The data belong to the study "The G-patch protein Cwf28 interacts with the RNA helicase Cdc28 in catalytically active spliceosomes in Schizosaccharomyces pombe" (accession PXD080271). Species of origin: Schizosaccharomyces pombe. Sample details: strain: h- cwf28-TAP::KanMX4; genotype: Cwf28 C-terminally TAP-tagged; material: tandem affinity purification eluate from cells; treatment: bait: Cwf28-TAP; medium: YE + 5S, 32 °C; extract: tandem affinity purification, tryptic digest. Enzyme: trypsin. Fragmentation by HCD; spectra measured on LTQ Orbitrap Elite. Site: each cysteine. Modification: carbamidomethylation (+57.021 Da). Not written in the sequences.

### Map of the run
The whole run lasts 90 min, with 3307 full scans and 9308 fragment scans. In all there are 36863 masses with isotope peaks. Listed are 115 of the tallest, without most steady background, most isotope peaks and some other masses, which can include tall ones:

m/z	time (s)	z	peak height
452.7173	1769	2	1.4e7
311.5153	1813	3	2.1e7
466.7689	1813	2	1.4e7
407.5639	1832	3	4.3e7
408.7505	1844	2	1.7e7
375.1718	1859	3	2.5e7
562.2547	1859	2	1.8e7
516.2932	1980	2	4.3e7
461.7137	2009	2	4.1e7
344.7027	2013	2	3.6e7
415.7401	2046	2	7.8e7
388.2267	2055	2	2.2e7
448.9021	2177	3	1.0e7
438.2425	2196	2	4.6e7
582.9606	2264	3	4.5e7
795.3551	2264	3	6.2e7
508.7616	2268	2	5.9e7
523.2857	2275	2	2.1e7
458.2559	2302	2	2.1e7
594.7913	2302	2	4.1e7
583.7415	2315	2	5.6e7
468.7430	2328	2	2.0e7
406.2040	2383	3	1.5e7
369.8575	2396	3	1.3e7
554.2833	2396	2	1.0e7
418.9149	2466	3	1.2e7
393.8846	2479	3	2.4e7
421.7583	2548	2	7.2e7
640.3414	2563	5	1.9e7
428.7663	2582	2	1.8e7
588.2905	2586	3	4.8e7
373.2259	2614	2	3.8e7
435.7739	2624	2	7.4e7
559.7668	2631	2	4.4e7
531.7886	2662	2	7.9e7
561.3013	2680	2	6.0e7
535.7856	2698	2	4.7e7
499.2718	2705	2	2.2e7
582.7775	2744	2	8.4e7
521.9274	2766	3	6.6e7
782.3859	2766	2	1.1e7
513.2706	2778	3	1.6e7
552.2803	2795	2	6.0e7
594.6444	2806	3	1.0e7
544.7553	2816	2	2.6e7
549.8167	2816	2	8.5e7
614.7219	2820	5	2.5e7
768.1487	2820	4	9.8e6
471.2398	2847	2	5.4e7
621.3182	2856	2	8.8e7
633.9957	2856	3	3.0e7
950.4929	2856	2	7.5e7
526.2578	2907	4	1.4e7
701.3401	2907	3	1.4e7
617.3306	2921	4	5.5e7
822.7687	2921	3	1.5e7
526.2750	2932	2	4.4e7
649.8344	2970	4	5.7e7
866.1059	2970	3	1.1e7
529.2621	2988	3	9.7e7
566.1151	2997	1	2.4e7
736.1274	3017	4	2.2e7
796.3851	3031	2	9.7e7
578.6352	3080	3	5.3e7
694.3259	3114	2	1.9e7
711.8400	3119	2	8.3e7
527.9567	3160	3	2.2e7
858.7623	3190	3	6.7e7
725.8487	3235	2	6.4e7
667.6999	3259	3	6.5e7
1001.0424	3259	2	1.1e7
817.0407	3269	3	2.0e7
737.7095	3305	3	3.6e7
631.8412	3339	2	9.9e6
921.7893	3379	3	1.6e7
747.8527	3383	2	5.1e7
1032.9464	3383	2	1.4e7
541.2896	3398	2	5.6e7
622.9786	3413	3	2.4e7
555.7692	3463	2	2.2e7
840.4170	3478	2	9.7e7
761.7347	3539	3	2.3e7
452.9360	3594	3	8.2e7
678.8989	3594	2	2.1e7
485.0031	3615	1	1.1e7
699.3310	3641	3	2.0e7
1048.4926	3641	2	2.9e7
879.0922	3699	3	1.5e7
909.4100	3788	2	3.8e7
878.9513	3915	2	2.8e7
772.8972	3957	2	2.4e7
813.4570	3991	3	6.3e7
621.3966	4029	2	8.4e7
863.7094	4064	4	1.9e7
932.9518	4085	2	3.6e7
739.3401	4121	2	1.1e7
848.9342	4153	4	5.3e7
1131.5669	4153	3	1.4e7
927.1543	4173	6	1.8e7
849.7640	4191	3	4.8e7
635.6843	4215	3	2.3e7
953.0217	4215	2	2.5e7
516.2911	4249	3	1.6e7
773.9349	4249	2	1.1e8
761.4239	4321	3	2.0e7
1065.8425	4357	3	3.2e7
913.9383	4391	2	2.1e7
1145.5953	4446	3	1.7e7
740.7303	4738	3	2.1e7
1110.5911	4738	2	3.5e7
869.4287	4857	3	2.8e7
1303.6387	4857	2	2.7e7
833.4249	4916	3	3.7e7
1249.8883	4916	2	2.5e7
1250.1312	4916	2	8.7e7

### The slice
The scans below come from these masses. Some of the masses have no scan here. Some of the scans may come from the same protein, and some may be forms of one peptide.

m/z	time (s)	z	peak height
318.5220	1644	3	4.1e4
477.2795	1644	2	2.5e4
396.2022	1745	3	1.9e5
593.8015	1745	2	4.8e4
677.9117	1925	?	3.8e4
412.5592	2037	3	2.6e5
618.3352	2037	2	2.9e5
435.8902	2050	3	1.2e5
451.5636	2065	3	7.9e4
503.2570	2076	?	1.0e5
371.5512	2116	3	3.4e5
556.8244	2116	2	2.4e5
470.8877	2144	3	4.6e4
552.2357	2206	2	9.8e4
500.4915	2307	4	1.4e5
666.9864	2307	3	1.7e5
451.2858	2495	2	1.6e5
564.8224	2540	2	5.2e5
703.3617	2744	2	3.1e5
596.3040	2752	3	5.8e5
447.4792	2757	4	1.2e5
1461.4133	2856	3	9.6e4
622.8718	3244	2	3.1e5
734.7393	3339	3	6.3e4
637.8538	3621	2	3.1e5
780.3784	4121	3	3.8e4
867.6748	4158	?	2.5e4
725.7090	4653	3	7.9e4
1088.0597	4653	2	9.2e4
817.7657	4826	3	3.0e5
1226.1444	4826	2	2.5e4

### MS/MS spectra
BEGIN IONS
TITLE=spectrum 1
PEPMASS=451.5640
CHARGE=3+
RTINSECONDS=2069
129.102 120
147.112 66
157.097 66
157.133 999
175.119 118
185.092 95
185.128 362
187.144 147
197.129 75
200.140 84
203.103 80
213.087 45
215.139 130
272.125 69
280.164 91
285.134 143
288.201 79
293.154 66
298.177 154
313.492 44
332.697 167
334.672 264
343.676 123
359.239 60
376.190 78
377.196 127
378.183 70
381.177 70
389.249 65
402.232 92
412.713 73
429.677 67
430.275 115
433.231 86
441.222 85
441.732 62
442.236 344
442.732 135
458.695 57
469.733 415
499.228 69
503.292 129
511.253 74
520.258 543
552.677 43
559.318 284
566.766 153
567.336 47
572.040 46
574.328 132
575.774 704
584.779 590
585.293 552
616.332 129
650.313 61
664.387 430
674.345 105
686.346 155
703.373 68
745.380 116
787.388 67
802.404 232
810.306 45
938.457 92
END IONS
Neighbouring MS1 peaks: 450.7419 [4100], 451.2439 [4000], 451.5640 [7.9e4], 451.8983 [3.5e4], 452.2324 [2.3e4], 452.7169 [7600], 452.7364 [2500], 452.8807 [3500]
Candidate sequences:
  AIETGGCPHAAIR	0.99
Source protein: Uncharacterized urease accessory protein ureG-like (SPCPB16A4.05c, Q96WV0)
Matched peaks: y1 = 175.119, y2 = 288.201, y3 = 359.239, y4 = 430.275, y5 = 567.336, y6 = 664.387, y6(2+) = 332.697, y7(2+) = 412.713, y8(2+) = 441.222, y9 = 938.457, y9(2+) = 469.733, y10(2+) = 520.258, y11(2+) = 584.779, b2 = 185.128, y11-18(2+) = 575.774, b6-18 = 511.253, a2 = 157.133

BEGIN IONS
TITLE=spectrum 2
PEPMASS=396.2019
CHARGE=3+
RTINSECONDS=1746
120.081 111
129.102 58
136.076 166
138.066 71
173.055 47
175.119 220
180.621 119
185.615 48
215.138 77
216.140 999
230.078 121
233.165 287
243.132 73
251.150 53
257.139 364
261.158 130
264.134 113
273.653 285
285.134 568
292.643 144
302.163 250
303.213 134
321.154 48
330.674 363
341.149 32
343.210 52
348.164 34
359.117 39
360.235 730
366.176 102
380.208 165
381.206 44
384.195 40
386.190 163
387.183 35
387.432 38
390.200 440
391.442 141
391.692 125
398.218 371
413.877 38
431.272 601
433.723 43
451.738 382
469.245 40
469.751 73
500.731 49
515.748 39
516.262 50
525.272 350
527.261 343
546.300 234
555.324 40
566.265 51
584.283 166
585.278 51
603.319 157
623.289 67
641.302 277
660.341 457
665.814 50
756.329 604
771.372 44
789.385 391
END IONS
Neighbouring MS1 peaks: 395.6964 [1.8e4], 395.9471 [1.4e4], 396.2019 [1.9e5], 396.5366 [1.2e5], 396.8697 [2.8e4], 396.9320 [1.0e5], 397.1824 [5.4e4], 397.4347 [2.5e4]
Candidate sequences:
  HFIEGGDAGKR	0.99
Source protein: Large ribosomal subunit protein uL30C (rpl701, O60143) (or a close relative)
Matched peaks: y1 = 175.119, y2 = 303.213, y3 = 360.235, y3(2+) = 180.621, y4 = 431.272, y4(2+) = 216.140, y5 = 546.300, y5(2+) = 273.653, y6 = 603.319, y6(2+) = 302.163, y7 = 660.341, y7(2+) = 330.674, y8 = 789.385, y9(2+) = 451.738, y10(2+) = 525.272, b2 = 285.134, b3 = 398.218, b4 = 527.261, b4(2+) = 264.134, b5 = 584.283, b5(2+) = 292.643, b6 = 641.302, b6(2+) = 321.154, b7 = 756.329, y3-17 = 343.210, y8-18 = 771.372, y8-18(2+) = 386.190, y10-18(2+) = 516.262, b3-18 = 380.208, b6-18 = 623.289, a2 = 257.139, precursor-18(3+) = 390.200, internal GD = 173.055, internal IE-28 = 215.138, internal GGD = 230.078, internal FI-28 = 233.165, internal IE = 243.132, internal FI = 261.158, internal EGGD = 359.117, F immonium = 120.081

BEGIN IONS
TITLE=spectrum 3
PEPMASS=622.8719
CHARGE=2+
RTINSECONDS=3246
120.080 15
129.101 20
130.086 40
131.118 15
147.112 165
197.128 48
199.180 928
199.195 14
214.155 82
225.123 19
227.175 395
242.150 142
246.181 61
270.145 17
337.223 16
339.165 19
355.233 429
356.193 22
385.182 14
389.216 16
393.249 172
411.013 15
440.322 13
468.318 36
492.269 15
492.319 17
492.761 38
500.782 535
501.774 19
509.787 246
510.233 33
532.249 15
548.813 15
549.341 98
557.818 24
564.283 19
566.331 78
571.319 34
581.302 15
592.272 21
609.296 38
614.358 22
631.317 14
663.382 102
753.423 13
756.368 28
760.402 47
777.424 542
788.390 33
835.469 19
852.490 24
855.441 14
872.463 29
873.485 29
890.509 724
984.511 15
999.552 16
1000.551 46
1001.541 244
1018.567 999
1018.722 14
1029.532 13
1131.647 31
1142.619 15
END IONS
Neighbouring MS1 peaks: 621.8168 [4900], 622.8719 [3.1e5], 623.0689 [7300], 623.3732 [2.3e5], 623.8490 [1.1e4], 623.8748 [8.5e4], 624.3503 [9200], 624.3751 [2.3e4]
Candidate sequences:
  LIQINNGVFVK	0.99
Source protein: Large ribosomal subunit protein uL30C (rpl701, O60143)
Matched peaks: y1 = 147.112, y2 = 246.181, y3 = 393.249, y4 = 492.319, y5 = 549.341, y6 = 663.382, y7 = 777.424, y7(2+) = 389.216, y8 = 890.509, y9 = 1018.567, y9(2+) = 509.787, y10 = 1131.647, y10(2+) = 566.331, b2 = 227.175, b3 = 355.233, b4 = 468.318, b7 = 753.423, b8 = 852.490, b9 = 999.552, y1-18 = 129.101, y1-17 = 130.086, y7-17 = 760.402, y8-17 = 873.485, y9-17 = 1001.541, y10-17(2+) = 557.818, b3-18 = 337.223, b8-17 = 835.469, a2 = 199.180, a4 = 440.322, precursor-17(2+) = 614.358, internal IQ-28 = 214.155, internal IQ = 242.150, internal QIN = 356.193, internal NNGV = 385.182, F immonium = 120.080

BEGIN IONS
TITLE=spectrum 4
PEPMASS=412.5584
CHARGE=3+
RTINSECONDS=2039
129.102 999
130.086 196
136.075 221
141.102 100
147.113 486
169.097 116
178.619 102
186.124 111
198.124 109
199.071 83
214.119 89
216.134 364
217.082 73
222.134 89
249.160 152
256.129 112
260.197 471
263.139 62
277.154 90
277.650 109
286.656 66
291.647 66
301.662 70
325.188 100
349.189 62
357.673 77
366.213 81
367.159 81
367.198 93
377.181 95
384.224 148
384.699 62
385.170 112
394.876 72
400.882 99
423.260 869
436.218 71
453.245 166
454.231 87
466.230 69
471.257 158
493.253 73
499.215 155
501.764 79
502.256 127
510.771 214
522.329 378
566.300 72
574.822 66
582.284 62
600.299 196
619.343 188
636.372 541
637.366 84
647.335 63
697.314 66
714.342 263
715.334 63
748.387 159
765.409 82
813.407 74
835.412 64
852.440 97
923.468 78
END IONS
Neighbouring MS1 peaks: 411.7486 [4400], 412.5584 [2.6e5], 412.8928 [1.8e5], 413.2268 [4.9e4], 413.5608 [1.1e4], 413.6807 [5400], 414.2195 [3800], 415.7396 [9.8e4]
Candidate sequences:
  SKPASENVYLK	0.99
Source protein: Large ribosomal subunit protein eL18B (rpl1802, Q8TFH1) (or a close relative)
Matched peaks: y1 = 147.113, y2 = 260.197, y3 = 423.260, y4 = 522.329, y5 = 636.372, y6 = 765.409, y7 = 852.440, y9(2+) = 510.771, y10(2+) = 574.822, b2 = 216.134, b4 = 384.224, b5 = 471.257, b6 = 600.299, b7 = 714.342, b7(2+) = 357.673, b8 = 813.407, y1-18 = 129.102, y1-17 = 130.086, y5-17 = 619.343, y6-17 = 748.387, y7-17 = 835.412, y9-18(2+) = 501.764, y9-17(2+) = 502.256, y10-17(2+) = 566.300, b2-18 = 198.124, b4-18 = 366.213, b4-17 = 367.198, b5-18 = 453.245, b5-17 = 454.231, b6-18 = 582.284, b6-18(2+) = 291.647, b7-17 = 697.314, internal PA-28 = 141.102, internal PA = 169.097, internal NV-28 = 186.124, internal SE-18 = 199.071, internal NV = 214.119, internal SE = 217.082, internal YL-28 = 249.160, internal PAS = 256.129, internal VY = 263.139, internal YL = 277.154, internal NVY = 377.181, internal PASE = 385.170, internal PASEN = 499.215, Y immonium = 136.075

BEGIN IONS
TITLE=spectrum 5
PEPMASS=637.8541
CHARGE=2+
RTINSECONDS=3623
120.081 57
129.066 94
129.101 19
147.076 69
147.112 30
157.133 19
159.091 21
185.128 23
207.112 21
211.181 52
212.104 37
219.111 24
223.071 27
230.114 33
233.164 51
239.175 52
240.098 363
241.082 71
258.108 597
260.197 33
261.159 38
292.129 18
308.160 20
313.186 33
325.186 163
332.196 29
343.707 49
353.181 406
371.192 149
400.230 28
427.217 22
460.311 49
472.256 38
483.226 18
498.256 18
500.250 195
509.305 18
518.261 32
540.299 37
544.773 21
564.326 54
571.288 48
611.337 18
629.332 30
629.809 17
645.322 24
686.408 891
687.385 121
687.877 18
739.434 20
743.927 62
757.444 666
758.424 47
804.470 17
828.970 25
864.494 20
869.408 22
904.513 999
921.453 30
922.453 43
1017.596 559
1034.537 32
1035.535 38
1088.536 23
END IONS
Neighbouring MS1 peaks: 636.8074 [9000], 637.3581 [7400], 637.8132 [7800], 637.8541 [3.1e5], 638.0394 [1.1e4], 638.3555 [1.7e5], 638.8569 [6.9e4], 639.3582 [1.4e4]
Candidate sequences:
  EQIFAPESLLK	0.99
Source protein: Large ribosomal subunit protein uL30C (rpl701, O60143)
Matched peaks: y1 = 147.112, y2 = 260.197, y4 = 460.311, y6 = 686.408, y6(2+) = 343.707, y7 = 757.444, y8 = 904.513, y9 = 1017.596, y9(2+) = 509.305, b2 = 258.108, b3 = 371.192, b4 = 518.261, y1-18 = 129.101, y7-18 = 739.434, y10-18(2+) = 564.326, b2-18 = 240.098, b2-17 = 241.082, b3-18 = 353.181, b4-18 = 500.250, b5-18 = 571.288, a2 = 230.114, internal FA = 219.111, internal IF-28 = 233.164, internal IF = 261.159, internal IFA = 332.196, internal PESL = 427.217, internal PESLL = 540.299, F immonium = 120.081

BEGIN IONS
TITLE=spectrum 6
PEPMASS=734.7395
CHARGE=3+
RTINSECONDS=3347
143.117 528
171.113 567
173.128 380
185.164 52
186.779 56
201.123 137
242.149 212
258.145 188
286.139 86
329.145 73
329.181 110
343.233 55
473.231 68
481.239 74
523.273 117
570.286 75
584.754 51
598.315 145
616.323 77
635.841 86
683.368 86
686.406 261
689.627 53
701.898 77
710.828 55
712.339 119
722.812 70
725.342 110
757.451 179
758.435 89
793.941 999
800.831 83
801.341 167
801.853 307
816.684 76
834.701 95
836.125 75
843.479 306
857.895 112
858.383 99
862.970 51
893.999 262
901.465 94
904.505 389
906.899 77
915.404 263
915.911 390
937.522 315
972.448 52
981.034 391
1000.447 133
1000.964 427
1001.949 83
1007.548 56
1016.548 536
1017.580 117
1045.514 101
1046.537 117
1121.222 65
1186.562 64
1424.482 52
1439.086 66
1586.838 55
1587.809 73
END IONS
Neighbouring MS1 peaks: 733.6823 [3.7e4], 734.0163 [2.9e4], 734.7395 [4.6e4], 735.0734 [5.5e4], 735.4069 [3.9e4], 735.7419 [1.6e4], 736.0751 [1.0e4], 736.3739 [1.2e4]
Against scan 5, this peptide measures about 927.50 Da heavier. Recurring here: scan 5's y6, y7 and y8.
Candidate sequences:
  AVASSTVPSKEQIFAPESLLK	0.99
Source protein: Large ribosomal subunit protein uL30C (rpl701, O60143)
Matched peaks: y6 = 686.406, y7 = 757.451, y8 = 904.505, y12(2+) = 701.898, y14(2+) = 793.941, y15(2+) = 843.479, y16(2+) = 893.999, y17(2+) = 937.522, y18(2+) = 981.034, y19(2+) = 1016.548, b2 = 171.113, b3 = 242.149, b4 = 329.181, b7 = 616.323, y19-18(2+) = 1007.548, b7-18 = 598.315, a2 = 143.117, internal TV-28 = 173.128, internal TV = 201.123, internal KE = 258.145, internal SKEQ = 473.231, internal PSKEQ = 570.286, internal PSKEQI = 683.368

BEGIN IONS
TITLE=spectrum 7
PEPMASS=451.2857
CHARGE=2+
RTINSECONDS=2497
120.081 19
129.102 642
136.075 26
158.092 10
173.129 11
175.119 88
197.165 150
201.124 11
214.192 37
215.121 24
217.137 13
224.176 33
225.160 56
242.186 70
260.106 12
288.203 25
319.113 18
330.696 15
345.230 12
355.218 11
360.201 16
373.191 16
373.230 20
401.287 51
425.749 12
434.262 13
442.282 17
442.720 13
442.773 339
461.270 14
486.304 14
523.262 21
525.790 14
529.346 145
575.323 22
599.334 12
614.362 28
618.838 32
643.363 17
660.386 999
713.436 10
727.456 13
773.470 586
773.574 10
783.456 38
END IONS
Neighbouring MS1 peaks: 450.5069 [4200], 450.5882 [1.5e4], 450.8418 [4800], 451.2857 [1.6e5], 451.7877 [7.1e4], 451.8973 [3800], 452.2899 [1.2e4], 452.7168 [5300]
Candidate sequences:
  KIMQLLR	0.99
Source protein: Large ribosomal subunit protein uL30C (rpl701, O60143) (or a close relative)
Matched peaks: y1 = 175.119, y2 = 288.203, y3 = 401.287, y4 = 529.346, y5 = 660.386, y5(2+) = 330.696, y6 = 773.470, b2 = 242.186, b3 = 373.230, b6 = 727.456, y1-17 = 158.092, y5-17 = 643.363, b2-18 = 224.176, b2-17 = 225.160, b3-18 = 355.218, a2 = 214.192, a3 = 345.230, precursor-18(2+) = 442.282, precursor-17(2+) = 442.773, internal MQ = 260.106, internal IMQ = 373.191

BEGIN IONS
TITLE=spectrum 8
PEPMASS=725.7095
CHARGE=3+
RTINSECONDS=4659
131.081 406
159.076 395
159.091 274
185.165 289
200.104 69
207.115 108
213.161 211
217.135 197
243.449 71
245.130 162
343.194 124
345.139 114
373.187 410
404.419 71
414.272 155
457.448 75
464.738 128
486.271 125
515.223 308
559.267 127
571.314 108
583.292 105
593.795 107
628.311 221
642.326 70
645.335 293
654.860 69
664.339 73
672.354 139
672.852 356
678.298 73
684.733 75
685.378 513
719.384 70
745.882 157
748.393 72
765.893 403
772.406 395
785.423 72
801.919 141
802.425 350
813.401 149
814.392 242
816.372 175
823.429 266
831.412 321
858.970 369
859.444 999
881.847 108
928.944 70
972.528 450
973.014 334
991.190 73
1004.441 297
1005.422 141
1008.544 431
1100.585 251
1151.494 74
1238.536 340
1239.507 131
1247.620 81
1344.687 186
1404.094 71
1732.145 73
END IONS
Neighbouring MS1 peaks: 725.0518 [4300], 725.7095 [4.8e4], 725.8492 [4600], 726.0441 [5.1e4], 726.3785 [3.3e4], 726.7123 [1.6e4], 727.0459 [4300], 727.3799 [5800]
Candidate sequences:
  QAANFIWPFQLSSPLGGWR	0.90
Source protein: Large ribosomal subunit protein uL30C (rpl701, O60143)
Matched peaks: y6 = 685.378, y6(2+) = 343.194, y7 = 772.406, y8 = 859.444, y9 = 972.528, y10 = 1100.585, y12 = 1344.687, y12(2+) = 672.852, y13(2+) = 765.893, b2 = 200.104, b6 = 645.335, b7 = 831.412, y12-17(2+) = 664.339, b5-17 = 515.223, b6-17 = 628.311, b7-18 = 813.401, b7-17 = 814.392, internal PF-28 = 217.135, internal PF = 245.130, internal PFQ = 373.187, internal PFQL = 486.271, internal WPFQ = 559.267, W immonium = 159.091

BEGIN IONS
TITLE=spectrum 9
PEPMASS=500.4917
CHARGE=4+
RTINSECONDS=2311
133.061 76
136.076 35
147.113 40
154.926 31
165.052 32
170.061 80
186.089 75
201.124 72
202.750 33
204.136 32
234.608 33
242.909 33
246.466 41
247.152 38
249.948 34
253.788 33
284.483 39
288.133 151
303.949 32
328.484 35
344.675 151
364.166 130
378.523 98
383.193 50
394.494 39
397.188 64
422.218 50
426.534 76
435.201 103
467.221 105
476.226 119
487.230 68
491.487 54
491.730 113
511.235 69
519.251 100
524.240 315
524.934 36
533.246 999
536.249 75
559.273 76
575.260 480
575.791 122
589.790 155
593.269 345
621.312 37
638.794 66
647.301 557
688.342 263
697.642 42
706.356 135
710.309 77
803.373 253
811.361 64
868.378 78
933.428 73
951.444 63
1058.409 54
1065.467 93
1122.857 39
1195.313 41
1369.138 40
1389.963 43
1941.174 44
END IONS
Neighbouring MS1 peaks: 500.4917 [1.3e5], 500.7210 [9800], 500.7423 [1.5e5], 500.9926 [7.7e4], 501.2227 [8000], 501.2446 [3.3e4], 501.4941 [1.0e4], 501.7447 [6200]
Candidate sequences:
  ANVHHYAGTNIDLGTACGK	0.99
Source protein: Large ribosomal subunit protein eL30A (rpl3001, P52808)
Matched peaks: y1 = 147.113, y2 = 204.136, y3 = 364.166, y4 = 435.201, y5 = 536.249, y6 = 593.269, y7 = 706.356, b2 = 186.089, b4 = 422.218, b5 = 559.273, b7(2+) = 397.188, b9 = 951.444, b9(2+) = 476.226, b10(2+) = 533.246, b11(2+) = 589.790, b12(2+) = 647.301, y6-18 = 575.260, y6-18(2+) = 288.133, y7-18 = 688.342, y7-18(2+) = 344.675, y8-18 = 803.373, b9-18 = 933.428, b9-18(2+) = 467.221, b10-18(2+) = 524.240, b12-17(2+) = 638.794, Y immonium = 136.076

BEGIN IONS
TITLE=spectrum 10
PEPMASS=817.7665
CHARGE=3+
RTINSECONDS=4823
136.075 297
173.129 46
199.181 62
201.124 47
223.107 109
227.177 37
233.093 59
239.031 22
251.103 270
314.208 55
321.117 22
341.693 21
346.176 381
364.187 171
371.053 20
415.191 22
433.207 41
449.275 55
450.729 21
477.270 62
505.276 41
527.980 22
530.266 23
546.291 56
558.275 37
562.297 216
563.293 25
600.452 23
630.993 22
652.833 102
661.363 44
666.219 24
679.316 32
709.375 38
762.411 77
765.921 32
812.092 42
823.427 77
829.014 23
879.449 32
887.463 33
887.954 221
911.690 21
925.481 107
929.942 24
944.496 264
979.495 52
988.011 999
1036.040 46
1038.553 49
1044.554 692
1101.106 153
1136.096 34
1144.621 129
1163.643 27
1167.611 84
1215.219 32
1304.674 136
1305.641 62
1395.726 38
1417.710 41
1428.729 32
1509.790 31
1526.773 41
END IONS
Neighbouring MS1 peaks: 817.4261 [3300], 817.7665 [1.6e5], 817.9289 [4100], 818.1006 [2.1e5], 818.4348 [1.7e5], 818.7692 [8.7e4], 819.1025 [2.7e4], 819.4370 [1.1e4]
Candidate sequences:
  YSILSIEDLIHEIYTVGPNFK	0.99
Source protein: Large ribosomal subunit protein uL30C (rpl701, O60143)
Matched peaks: y4 = 505.276, y5 = 562.297, y6 = 661.363, y7 = 762.411, y8 = 925.481, y9 = 1038.553, y10 = 1167.611, y11 = 1304.674, y11(2+) = 652.833, y12(2+) = 709.375, y13(2+) = 765.921, y14(2+) = 823.427, y15(2+) = 887.954, y16(2+) = 944.496, y17(2+) = 988.011, y18(2+) = 1044.554, y19(2+) = 1101.106, y20(2+) = 1144.621, b2 = 251.103, b3 = 364.187, b4 = 477.270, y15-17(2+) = 879.449, y17-17(2+) = 979.495, y18-17(2+) = 1036.040, y20-17(2+) = 1136.096, b2-18 = 233.093, b3-18 = 346.176, b5-18 = 546.291, b12-18 = 1395.726, a2 = 223.107, a4 = 449.275, precursor-17(3+) = 812.092, internal SI-28 = 173.129, internal IL-28 = 199.181, internal SI = 201.124, internal IL = 227.177, internal SIL = 314.208, Y immonium = 136.075

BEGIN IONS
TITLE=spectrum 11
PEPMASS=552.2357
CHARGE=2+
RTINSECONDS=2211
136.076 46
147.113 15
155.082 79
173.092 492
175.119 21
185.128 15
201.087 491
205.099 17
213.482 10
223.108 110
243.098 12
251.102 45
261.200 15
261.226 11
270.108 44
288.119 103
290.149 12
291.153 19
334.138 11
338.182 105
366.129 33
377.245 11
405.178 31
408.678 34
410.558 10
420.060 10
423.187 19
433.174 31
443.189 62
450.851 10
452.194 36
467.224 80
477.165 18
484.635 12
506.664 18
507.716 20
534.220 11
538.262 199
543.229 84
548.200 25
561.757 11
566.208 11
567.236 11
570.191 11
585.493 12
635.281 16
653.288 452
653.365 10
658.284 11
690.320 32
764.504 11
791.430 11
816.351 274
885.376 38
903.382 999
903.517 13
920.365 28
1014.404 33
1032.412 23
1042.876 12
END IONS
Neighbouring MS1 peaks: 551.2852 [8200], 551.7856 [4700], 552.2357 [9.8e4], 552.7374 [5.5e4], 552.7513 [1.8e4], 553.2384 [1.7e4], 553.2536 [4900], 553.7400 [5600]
Candidate sequences:
  AESYDAEYR	0.99
Source protein: Large ribosomal subunit protein uL30C (rpl701, O60143)
Matched peaks: y1 = 175.119, y2 = 338.182, y3 = 467.224, y4 = 538.262, y5 = 653.288, y6 = 816.351, y6(2+) = 408.678, y7 = 903.382, y7(2+) = 452.194, b2 = 201.087, b3 = 288.119, b5 = 566.208, y5-18 = 635.281, y7-18 = 885.376, y7-18(2+) = 443.189, y8-18(2+) = 507.716, b3-18 = 270.108, b4-18 = 433.174, b5-18 = 548.200, a2 = 173.092, precursor-18(2+) = 543.229, internal SY-28 = 223.108, internal SY = 251.102, internal SYD = 366.129, Y immonium = 136.076

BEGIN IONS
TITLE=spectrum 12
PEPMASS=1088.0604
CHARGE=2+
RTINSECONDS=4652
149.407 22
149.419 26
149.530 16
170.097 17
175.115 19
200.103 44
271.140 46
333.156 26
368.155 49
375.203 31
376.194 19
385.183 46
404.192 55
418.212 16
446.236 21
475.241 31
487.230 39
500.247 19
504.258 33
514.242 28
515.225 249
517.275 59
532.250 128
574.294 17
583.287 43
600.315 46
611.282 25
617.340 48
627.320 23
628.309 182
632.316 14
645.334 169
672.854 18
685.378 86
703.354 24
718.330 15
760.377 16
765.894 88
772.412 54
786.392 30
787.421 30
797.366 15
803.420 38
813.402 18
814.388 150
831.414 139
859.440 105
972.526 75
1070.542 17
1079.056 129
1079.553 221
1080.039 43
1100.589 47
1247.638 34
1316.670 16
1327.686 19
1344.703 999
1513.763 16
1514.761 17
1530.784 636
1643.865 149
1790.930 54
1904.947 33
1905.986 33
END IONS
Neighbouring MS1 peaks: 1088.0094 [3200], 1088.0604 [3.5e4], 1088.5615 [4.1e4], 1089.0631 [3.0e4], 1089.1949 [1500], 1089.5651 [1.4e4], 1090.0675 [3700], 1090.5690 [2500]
Same neutral mass as scan 8, in a different charge state and at about the same time. Shared peaks include that scan's y6, y7, y8, y9, y10, y12, y12(2+) and y13(2+).
Candidate sequences:
  QAANFIWPFQLSSPLGGWR	0.99
Source protein: Large ribosomal subunit protein uL30C (rpl701, O60143)
Matched peaks: y4 = 475.241, y6 = 685.378, y7 = 772.412, y8 = 859.440, y9 = 972.526, y10 = 1100.589, y11 = 1247.638, y12 = 1344.703, y12(2+) = 672.854, y13 = 1530.784, y13(2+) = 765.894, y14 = 1643.865, y15 = 1790.930, b2 = 200.103, b3 = 271.140, b4 = 385.183, b5 = 532.250, b6 = 645.334, b7 = 831.414, b11 = 1316.670, y12-17 = 1327.686, y13-17 = 1513.763, b4-17 = 368.155, b5-18 = 514.242, b5-17 = 515.225, b6-18 = 627.320, b6-17 = 628.309, b7-18 = 813.402, b7-17 = 814.388, a5 = 504.258, a6 = 617.340, a7 = 803.420, precursor-18(2+) = 1079.056, precursor-17(2+) = 1079.553, internal ANF = 333.156, internal NFI = 375.203, internal AANF = 404.192, internal ANFI = 446.236, y13-17 isotope = 1514.761

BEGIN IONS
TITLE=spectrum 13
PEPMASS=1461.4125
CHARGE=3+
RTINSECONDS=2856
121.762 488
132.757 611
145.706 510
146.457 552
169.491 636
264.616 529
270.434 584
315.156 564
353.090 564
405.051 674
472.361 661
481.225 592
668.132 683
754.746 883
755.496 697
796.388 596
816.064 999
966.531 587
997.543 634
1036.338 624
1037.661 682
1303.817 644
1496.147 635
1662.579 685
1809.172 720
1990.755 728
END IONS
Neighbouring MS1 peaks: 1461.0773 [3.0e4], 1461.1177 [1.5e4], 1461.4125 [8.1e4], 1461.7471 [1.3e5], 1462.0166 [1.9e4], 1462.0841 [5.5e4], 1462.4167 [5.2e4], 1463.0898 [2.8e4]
Candidate sequences: no reliable match

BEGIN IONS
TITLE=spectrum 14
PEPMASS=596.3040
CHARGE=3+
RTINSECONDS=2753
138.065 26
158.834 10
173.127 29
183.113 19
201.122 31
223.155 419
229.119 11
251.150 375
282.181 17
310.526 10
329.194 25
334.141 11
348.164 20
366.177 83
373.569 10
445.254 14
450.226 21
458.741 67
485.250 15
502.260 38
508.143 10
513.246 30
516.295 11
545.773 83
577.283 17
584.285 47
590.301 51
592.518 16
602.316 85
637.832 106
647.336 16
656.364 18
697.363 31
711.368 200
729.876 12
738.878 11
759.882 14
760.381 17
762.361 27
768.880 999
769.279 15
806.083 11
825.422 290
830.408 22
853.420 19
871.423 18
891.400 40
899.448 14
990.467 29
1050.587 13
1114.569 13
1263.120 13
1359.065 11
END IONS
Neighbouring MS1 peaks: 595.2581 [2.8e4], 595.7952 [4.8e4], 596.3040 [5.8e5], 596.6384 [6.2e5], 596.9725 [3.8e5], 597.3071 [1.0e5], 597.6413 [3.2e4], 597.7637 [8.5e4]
Candidate sequences:
  HIDFALSSPYGGGRPGR	0.99
Source protein: Small ribosomal subunit protein uS4A (rps901, Q09757) (or a close relative)
Matched peaks: y3 = 329.194, y7 = 656.364, y9(2+) = 458.741, y10(2+) = 502.260, y11(2+) = 545.773, y12(2+) = 602.316, y13(2+) = 637.832, y14(2+) = 711.368, y15(2+) = 768.880, y16(2+) = 825.422, b2 = 251.150, b3 = 366.177, b4 = 513.246, b5 = 584.285, b6 = 697.363, b8 = 871.423, y9-17 = 899.448, y9-17(2+) = 450.226, y15-18(2+) = 759.882, b3-18 = 348.164, b8-18 = 853.420, a2 = 223.155, a4 = 485.250, precursor-18(3+) = 590.301, internal LS-28 = 173.127, internal LS-18 = 183.113, internal LS = 201.122, internal ID = 229.119, internal DFA = 334.141, y15-18(2+) isotope = 760.381

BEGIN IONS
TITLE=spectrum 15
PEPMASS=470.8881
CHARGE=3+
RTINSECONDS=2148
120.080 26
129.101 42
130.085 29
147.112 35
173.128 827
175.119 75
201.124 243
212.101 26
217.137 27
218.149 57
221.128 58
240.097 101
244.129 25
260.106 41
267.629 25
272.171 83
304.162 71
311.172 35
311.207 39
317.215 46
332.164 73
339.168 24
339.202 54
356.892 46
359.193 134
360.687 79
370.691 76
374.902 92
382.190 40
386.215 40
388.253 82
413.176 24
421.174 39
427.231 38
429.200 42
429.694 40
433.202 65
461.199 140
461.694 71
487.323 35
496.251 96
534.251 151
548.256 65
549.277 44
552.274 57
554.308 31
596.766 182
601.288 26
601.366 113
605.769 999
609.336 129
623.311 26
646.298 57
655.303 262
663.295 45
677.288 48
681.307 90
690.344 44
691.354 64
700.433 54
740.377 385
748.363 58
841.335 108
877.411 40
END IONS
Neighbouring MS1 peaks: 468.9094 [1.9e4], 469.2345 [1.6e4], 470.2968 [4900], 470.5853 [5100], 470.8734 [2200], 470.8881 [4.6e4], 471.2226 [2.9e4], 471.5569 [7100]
Candidate sequences:
  TVDREFETEER	0.99
Source protein: Protein hob3 (hob3, Q9UUM7)
Matched peaks: y1 = 175.119, y2 = 304.162, y3 = 433.202, y4 = 534.251, y4(2+) = 267.629, y5 = 663.295, y8(2+) = 548.256, y9(2+) = 605.769, y10(2+) = 655.303, b2 = 201.124, b5 = 601.288, b6 = 748.363, b7 = 877.411, y7-18(2+) = 461.199, y7-17(2+) = 461.694, y9-18(2+) = 596.766, y10-18(2+) = 646.298, a2 = 173.128, F immonium = 120.080

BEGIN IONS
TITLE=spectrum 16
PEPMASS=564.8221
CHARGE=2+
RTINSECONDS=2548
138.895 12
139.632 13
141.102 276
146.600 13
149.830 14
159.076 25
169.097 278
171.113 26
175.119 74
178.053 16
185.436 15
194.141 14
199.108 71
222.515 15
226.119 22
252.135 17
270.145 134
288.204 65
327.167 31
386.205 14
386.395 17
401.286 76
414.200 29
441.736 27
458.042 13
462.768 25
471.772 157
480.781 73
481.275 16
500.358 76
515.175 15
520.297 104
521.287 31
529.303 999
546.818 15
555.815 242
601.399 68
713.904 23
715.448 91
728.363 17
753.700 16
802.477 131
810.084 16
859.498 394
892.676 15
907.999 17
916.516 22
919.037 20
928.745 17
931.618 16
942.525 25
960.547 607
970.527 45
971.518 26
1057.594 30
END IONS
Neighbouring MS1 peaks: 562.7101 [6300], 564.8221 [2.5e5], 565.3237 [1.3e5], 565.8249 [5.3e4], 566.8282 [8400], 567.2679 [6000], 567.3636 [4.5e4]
Candidate sequences:
  APTGSNTVLLR	0.99
Source protein: Large ribosomal subunit protein eL18B (rpl1802, Q8TFH1)
Matched peaks: y1 = 175.119, y2 = 288.204, y3 = 401.286, y4 = 500.358, y5 = 601.399, y6 = 715.448, y7 = 802.477, y8 = 859.498, y9 = 960.547, y9(2+) = 480.781, y10 = 1057.594, y10(2+) = 529.303, b2 = 169.097, b3 = 270.145, b4 = 327.167, b5 = 414.200, b8 = 728.363, y9-18 = 942.525, y9-18(2+) = 471.772, y10-18(2+) = 520.297, b3-18 = 252.135, a2 = 141.102, a5 = 386.205, precursor-18(2+) = 555.815, internal TG = 159.076, internal PT-28 = 171.113, internal PT = 199.108

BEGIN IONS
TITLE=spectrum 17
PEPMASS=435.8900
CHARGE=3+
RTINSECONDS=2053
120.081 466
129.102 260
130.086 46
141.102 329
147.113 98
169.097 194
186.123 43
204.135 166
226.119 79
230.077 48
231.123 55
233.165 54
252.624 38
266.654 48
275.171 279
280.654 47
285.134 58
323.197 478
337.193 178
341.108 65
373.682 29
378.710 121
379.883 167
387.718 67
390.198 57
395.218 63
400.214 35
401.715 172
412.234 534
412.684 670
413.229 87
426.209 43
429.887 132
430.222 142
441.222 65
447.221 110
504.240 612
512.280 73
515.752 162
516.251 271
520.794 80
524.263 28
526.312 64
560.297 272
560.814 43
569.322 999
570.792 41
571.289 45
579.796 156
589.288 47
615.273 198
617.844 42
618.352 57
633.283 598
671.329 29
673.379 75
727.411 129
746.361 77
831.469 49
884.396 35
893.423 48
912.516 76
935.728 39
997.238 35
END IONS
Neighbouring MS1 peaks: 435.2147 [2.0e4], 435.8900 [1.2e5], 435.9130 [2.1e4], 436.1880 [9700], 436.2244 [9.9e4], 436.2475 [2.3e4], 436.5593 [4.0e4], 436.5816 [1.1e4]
Candidate sequences:
  FKHFIEGGDAGK	0.99
Source protein: Large ribosomal subunit protein uL30C (rpl701, O60143) (or a close relative)
Matched peaks: y1 = 147.113, y2 = 204.135, y3 = 275.171, y4 = 390.198, y5 = 447.221, y6 = 504.240, y6(2+) = 252.624, y7 = 633.283, y8 = 746.361, y8(2+) = 373.682, y9 = 893.423, y10(2+) = 515.752, y11(2+) = 579.796, b3 = 413.229, b4 = 560.297, b4(2+) = 280.654, b5 = 673.379, b5(2+) = 337.193, b6(2+) = 401.715, b7(2+) = 430.222, b9(2+) = 516.251, y1-18 = 129.102, y1-17 = 130.086, y2-18 = 186.123, y7-18 = 615.273, y11-18(2+) = 570.792, y11-17(2+) = 571.289, b3-18 = 395.218, precursor-18(3+) = 429.887, internal GGD = 230.077, internal HF = 285.134, internal KHFI = 526.312, F immonium = 120.081

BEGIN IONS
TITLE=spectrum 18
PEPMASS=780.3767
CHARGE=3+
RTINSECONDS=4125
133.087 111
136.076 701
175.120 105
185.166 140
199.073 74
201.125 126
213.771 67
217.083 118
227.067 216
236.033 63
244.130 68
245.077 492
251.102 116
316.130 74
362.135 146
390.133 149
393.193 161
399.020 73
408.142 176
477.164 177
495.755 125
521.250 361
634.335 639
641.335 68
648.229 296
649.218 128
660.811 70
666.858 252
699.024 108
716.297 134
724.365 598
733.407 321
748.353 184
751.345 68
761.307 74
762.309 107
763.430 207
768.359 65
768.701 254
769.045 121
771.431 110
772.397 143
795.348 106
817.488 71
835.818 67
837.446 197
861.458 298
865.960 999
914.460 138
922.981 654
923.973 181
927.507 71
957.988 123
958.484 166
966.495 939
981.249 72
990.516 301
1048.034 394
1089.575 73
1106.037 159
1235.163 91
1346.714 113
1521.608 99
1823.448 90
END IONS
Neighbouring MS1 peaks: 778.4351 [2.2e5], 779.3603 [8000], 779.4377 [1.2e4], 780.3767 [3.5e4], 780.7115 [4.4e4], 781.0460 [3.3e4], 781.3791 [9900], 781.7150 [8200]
Candidate sequences:
  EDYSNGLLDDKVEQVLQSMR	0.99
Source protein: Protein hob3 (hob3, Q9UUM7)
Matched peaks: y1 = 175.120, y3 = 393.193, y4 = 521.250, y5 = 634.335, y6 = 733.407, y7 = 861.458, y8 = 990.516, y8(2+) = 495.755, y9 = 1089.575, y11(2+) = 666.858, y12(2+) = 724.365, y14(2+) = 837.446, y15(2+) = 865.960, y16(2+) = 922.981, y17(2+) = 966.495, y18(2+) = 1048.034, y18(3+) = 699.024, b2 = 245.077, b3 = 408.142, y13-17(2+) = 772.397, y16-17(2+) = 914.460, y17-17(2+) = 957.988, b2-18 = 227.067, b3-18 = 390.133, b4-18 = 477.164, b6-18 = 648.229, b6-17 = 649.218, b7-18 = 761.307, b7-17 = 762.309, b14-17(2+) = 795.348, a2 = 217.083, internal DK = 244.130, internal YS = 251.102, Y immonium = 136.076, y17-17(2+) isotope = 958.484

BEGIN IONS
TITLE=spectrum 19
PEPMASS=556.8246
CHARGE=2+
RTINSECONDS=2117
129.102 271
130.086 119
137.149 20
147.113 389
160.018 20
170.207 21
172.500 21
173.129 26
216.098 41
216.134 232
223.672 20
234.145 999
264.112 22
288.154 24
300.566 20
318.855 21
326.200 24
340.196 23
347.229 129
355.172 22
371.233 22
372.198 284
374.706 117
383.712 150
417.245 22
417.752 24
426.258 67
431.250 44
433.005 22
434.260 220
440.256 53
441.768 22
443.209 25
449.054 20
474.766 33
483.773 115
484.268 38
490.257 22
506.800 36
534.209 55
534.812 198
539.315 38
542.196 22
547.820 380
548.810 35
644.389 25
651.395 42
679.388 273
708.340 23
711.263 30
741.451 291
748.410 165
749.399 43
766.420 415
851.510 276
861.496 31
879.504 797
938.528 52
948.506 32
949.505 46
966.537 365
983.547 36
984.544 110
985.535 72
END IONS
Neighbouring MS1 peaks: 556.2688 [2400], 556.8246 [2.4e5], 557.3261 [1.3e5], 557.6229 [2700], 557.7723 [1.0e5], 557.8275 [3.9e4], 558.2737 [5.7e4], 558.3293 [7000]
Candidate sequences:
  TNRPPISISK	0.99
Source protein: Large ribosomal subunit protein eL18B (rpl1802, Q8TFH1) (or a close relative)
Matched peaks: y1 = 147.113, y2 = 234.145, y3 = 347.229, y4 = 434.260, y7 = 741.451, y7(2+) = 371.233, b2 = 216.098, b3 = 372.198, b6 = 679.388, b6(2+) = 340.196, b7 = 766.420, b7(2+) = 383.712, b8 = 879.504, b8(2+) = 440.256, b9 = 966.537, b9(2+) = 483.773, y1-18 = 129.102, y1-17 = 130.086, y2-18 = 216.134, b3-17 = 355.172, b7-18 = 748.410, b7-17 = 749.399, b7-18(2+) = 374.706, b8-18 = 861.496, b8-18(2+) = 431.250, b9-17 = 949.505, b9-18(2+) = 474.766, a6 = 651.395, a8 = 851.510, precursor-18(2+) = 547.820, internal SIS = 288.154

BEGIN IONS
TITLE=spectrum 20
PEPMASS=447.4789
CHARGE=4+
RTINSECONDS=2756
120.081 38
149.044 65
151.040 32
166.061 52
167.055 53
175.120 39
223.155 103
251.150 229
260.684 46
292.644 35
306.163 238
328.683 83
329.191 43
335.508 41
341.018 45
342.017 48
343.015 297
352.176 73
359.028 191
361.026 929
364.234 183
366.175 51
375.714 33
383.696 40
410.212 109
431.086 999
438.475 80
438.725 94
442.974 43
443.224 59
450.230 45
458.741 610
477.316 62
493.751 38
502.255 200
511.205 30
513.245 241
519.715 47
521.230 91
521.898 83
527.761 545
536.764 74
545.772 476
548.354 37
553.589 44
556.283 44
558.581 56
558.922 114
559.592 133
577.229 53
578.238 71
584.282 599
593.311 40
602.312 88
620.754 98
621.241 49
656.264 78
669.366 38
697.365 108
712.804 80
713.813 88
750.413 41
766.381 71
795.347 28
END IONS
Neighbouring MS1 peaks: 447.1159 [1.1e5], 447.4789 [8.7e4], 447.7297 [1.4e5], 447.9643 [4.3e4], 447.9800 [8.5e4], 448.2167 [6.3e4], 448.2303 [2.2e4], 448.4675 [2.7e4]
The same neutral mass as scan 14, at another charge and at about the same time. Shared peaks include that scan's b4, b5, b6, y3, y9(2+), y10(2+), y11(2+) and y12(2+).
Candidate sequences:
  HIDFALSSPYGGGRPGR	0.99
Source protein: Small ribosomal subunit protein uS4A (rps901, Q09757) (or a close relative)
Matched peaks: y1 = 175.120, y3 = 329.191, y7(2+) = 328.683, y8(2+) = 410.212, y9(2+) = 458.741, y9(3+) = 306.163, y10(2+) = 502.255, y11(2+) = 545.772, y12(2+) = 602.312, b2 = 251.150, b3 = 366.175, b4 = 513.245, b5 = 584.282, b5(2+) = 292.644, b6 = 697.365, y9-17(2+) = 450.230, y11-18(2+) = 536.764, y12-18(2+) = 593.311, b7-18 = 766.381, b7-18(2+) = 383.696, a2 = 223.155, a5 = 556.283, a6 = 669.366, precursor-18(4+) = 442.974, precursor-17(4+) = 443.224, F immonium = 120.081

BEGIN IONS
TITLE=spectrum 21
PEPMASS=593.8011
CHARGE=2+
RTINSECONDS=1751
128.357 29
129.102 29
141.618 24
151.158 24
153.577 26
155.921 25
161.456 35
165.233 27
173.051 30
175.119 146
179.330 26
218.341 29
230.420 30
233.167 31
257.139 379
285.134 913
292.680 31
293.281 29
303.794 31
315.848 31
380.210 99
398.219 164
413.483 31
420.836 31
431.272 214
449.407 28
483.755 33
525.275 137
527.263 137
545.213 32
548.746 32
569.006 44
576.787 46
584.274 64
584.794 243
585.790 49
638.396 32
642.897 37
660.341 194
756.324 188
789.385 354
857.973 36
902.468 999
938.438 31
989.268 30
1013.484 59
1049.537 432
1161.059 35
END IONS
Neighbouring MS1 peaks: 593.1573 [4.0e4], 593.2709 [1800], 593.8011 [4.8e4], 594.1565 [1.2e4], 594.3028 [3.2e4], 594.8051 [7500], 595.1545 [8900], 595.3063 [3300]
The same neutral mass as scan 2, at another charge and at about the same time. Shared peaks include scan 2's b3, b4, b7, y1, y4, y7, y8 and y10(2+).
Candidate sequences:
  HFIEGGDAGKR	0.99
Source protein: Large ribosomal subunit protein uL30C (rpl701, O60143) (or a close relative)
Matched peaks: y1 = 175.119, y4 = 431.272, y7 = 660.341, y8 = 789.385, y9 = 902.468, y10 = 1049.537, y10(2+) = 525.275, b2 = 285.134, b3 = 398.219, b4 = 527.263, b7 = 756.324, b3-18 = 380.210, a2 = 257.139, precursor-18(2+) = 584.794

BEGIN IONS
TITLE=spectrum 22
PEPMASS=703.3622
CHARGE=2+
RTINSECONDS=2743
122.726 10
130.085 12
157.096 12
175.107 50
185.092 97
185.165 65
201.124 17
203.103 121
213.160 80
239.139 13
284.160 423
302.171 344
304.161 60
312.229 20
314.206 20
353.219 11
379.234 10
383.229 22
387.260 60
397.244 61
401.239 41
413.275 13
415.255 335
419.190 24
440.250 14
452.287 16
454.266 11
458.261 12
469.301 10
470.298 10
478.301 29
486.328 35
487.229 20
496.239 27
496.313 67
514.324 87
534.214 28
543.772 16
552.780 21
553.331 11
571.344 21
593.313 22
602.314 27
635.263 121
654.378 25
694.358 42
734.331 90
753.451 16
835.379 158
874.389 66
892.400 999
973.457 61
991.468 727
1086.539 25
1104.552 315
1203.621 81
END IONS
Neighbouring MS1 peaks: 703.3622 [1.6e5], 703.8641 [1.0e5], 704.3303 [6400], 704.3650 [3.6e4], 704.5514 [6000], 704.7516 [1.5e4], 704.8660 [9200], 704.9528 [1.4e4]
Candidate sequences:
  TTVIVGTVTDDER	0.99
Source protein: Large ribosomal subunit protein eL18B (rpl1802, Q8TFH1)
Matched peaks: y2 = 304.161, y3 = 419.190, y4 = 534.214, y5 = 635.263, y6 = 734.331, y7 = 835.379, y8 = 892.400, y9 = 991.468, y9(2+) = 496.239, y10 = 1104.552, y10(2+) = 552.780, y11 = 1203.621, y11(2+) = 602.314, b2 = 203.103, b3 = 302.171, b4 = 415.255, b5 = 514.324, b6 = 571.344, y8-18 = 874.389, y9-18 = 973.457, y9-18(2+) = 487.229, y10-18 = 1086.539, y10-18(2+) = 543.772, y11-18(2+) = 593.313, b2-18 = 185.092, b3-18 = 284.160, b4-18 = 397.244, b5-18 = 496.313, b6-18 = 553.331, b7-18 = 654.378, b8-18 = 753.451, a2 = 175.107, a4 = 387.260, a5 = 486.328, precursor-18(2+) = 694.358, internal VG = 157.096, internal VI-28 = 185.165, internal TV = 201.124, internal VI = 213.160, internal VIV = 312.229, internal TVI = 314.206, internal TVIV = 413.275

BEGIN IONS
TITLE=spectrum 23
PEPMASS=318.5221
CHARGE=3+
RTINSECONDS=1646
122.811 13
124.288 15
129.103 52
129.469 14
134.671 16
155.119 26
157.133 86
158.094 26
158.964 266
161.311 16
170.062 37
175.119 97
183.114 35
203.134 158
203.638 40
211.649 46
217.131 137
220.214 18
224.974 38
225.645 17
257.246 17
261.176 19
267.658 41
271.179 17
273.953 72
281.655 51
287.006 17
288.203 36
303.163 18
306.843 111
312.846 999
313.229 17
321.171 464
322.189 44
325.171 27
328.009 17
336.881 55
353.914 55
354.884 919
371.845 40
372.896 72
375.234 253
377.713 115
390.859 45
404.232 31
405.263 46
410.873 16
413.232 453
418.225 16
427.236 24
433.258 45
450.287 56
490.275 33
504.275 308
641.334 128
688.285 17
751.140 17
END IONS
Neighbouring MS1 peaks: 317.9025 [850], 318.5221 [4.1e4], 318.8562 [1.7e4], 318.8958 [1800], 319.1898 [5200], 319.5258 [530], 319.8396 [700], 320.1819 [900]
Candidate sequences:
  KAIHESLR	0.99
Source protein: Protein pal1 (pal1, Q9UU83)
Matched peaks: y1 = 175.119, y2 = 288.203, y3 = 375.234, y4 = 504.275, y5 = 641.334, y5(2+) = 321.171, y6(2+) = 377.713, y7(2+) = 413.232, b4(2+) = 225.645, y1-17 = 158.094, y2-17 = 271.179, b2-17 = 183.114, b4-17 = 433.258, b4-17(2+) = 217.131, b5-17(2+) = 281.655, b6-17(2+) = 325.171, precursor-17(3+) = 312.846, internal AIH = 322.189

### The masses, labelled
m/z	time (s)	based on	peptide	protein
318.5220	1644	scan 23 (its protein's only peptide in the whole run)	KAIHESLR	pal1 (rests on one peptide)
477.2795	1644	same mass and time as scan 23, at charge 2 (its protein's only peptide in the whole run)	KAIHESLR	pal1 (rests on one peptide)
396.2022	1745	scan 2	HFIEGGDAGKR	rpl701 (or a close relative)
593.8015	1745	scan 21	HFIEGGDAGKR	rpl701 (or a close relative)
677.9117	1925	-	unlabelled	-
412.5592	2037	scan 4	SKPASENVYLK	rpl1802 (or a close relative)
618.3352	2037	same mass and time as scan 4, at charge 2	SKPASENVYLK	rpl1802 (or a close relative)
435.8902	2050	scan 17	FKHFIEGGDAGK	rpl701 (or a close relative)
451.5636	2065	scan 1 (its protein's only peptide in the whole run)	AIETGGCPHAAIR	SPCPB16A4.05c (rests on one peptide)
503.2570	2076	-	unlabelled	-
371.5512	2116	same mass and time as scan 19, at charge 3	TNRPPISISK	rpl1802 (or a close relative)
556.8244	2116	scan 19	TNRPPISISK	rpl1802 (or a close relative)
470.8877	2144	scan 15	TVDREFETEER	hob3
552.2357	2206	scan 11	AESYDAEYR	rpl701
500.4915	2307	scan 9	ANVHHYAGTNIDLGTACGK	rpl3001
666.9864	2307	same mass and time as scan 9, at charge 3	ANVHHYAGTNIDLGTACGK	rpl3001
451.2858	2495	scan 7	KIMQLLR	rpl701 (or a close relative)
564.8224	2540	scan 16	APTGSNTVLLR	rpl1802
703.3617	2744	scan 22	TTVIVGTVTDDER	rpl1802
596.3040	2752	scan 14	HIDFALSSPYGGGRPGR	rps901 (or a close relative)
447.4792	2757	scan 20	HIDFALSSPYGGGRPGR	rps901 (or a close relative)
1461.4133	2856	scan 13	unlabelled	-
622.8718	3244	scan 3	LIQINNGVFVK	rpl701
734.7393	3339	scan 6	AVASSTVPSKEQIFAPESLLK	rpl701
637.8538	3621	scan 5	EQIFAPESLLK	rpl701
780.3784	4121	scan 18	EDYSNGLLDDKVEQVLQSMR	hob3
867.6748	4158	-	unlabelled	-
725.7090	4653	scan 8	QAANFIWPFQLSSPLGGWR	rpl701
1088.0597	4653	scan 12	QAANFIWPFQLSSPLGGWR	rpl701
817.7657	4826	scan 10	YSILSIEDLIHEIYTVGPNFK	rpl701
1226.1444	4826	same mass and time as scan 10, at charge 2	YSILSIEDLIHEIYTVGPNFK	rpl701

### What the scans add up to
- Scans 2, 3, 5, 6, 7, 8, 10, 11, 12, 17 and 21: 9 peptides of Large ribosomal subunit protein uL30C (rpl701, O60143). These scans cover residues 2-22, 56-64, 109-126, 184-223 and 227-239 of its 251 residues. 3 of the peptides could also come from a close relative.
- Scans 4, 16, 19 and 22: 4 peptides of Large ribosomal subunit protein eL18B (rpl1802, Q8TFH1). These scans cover residues 16-26, 56-65, 81-93 and 132-142 of its 187 residues. 2 of the peptides could also come from a close relative.
- Scans 15 and 18: 2 peptides of Protein hob3 (hob3, Q9UUM7). These scans cover residues 27-37 and 234-253 of its 264 residues.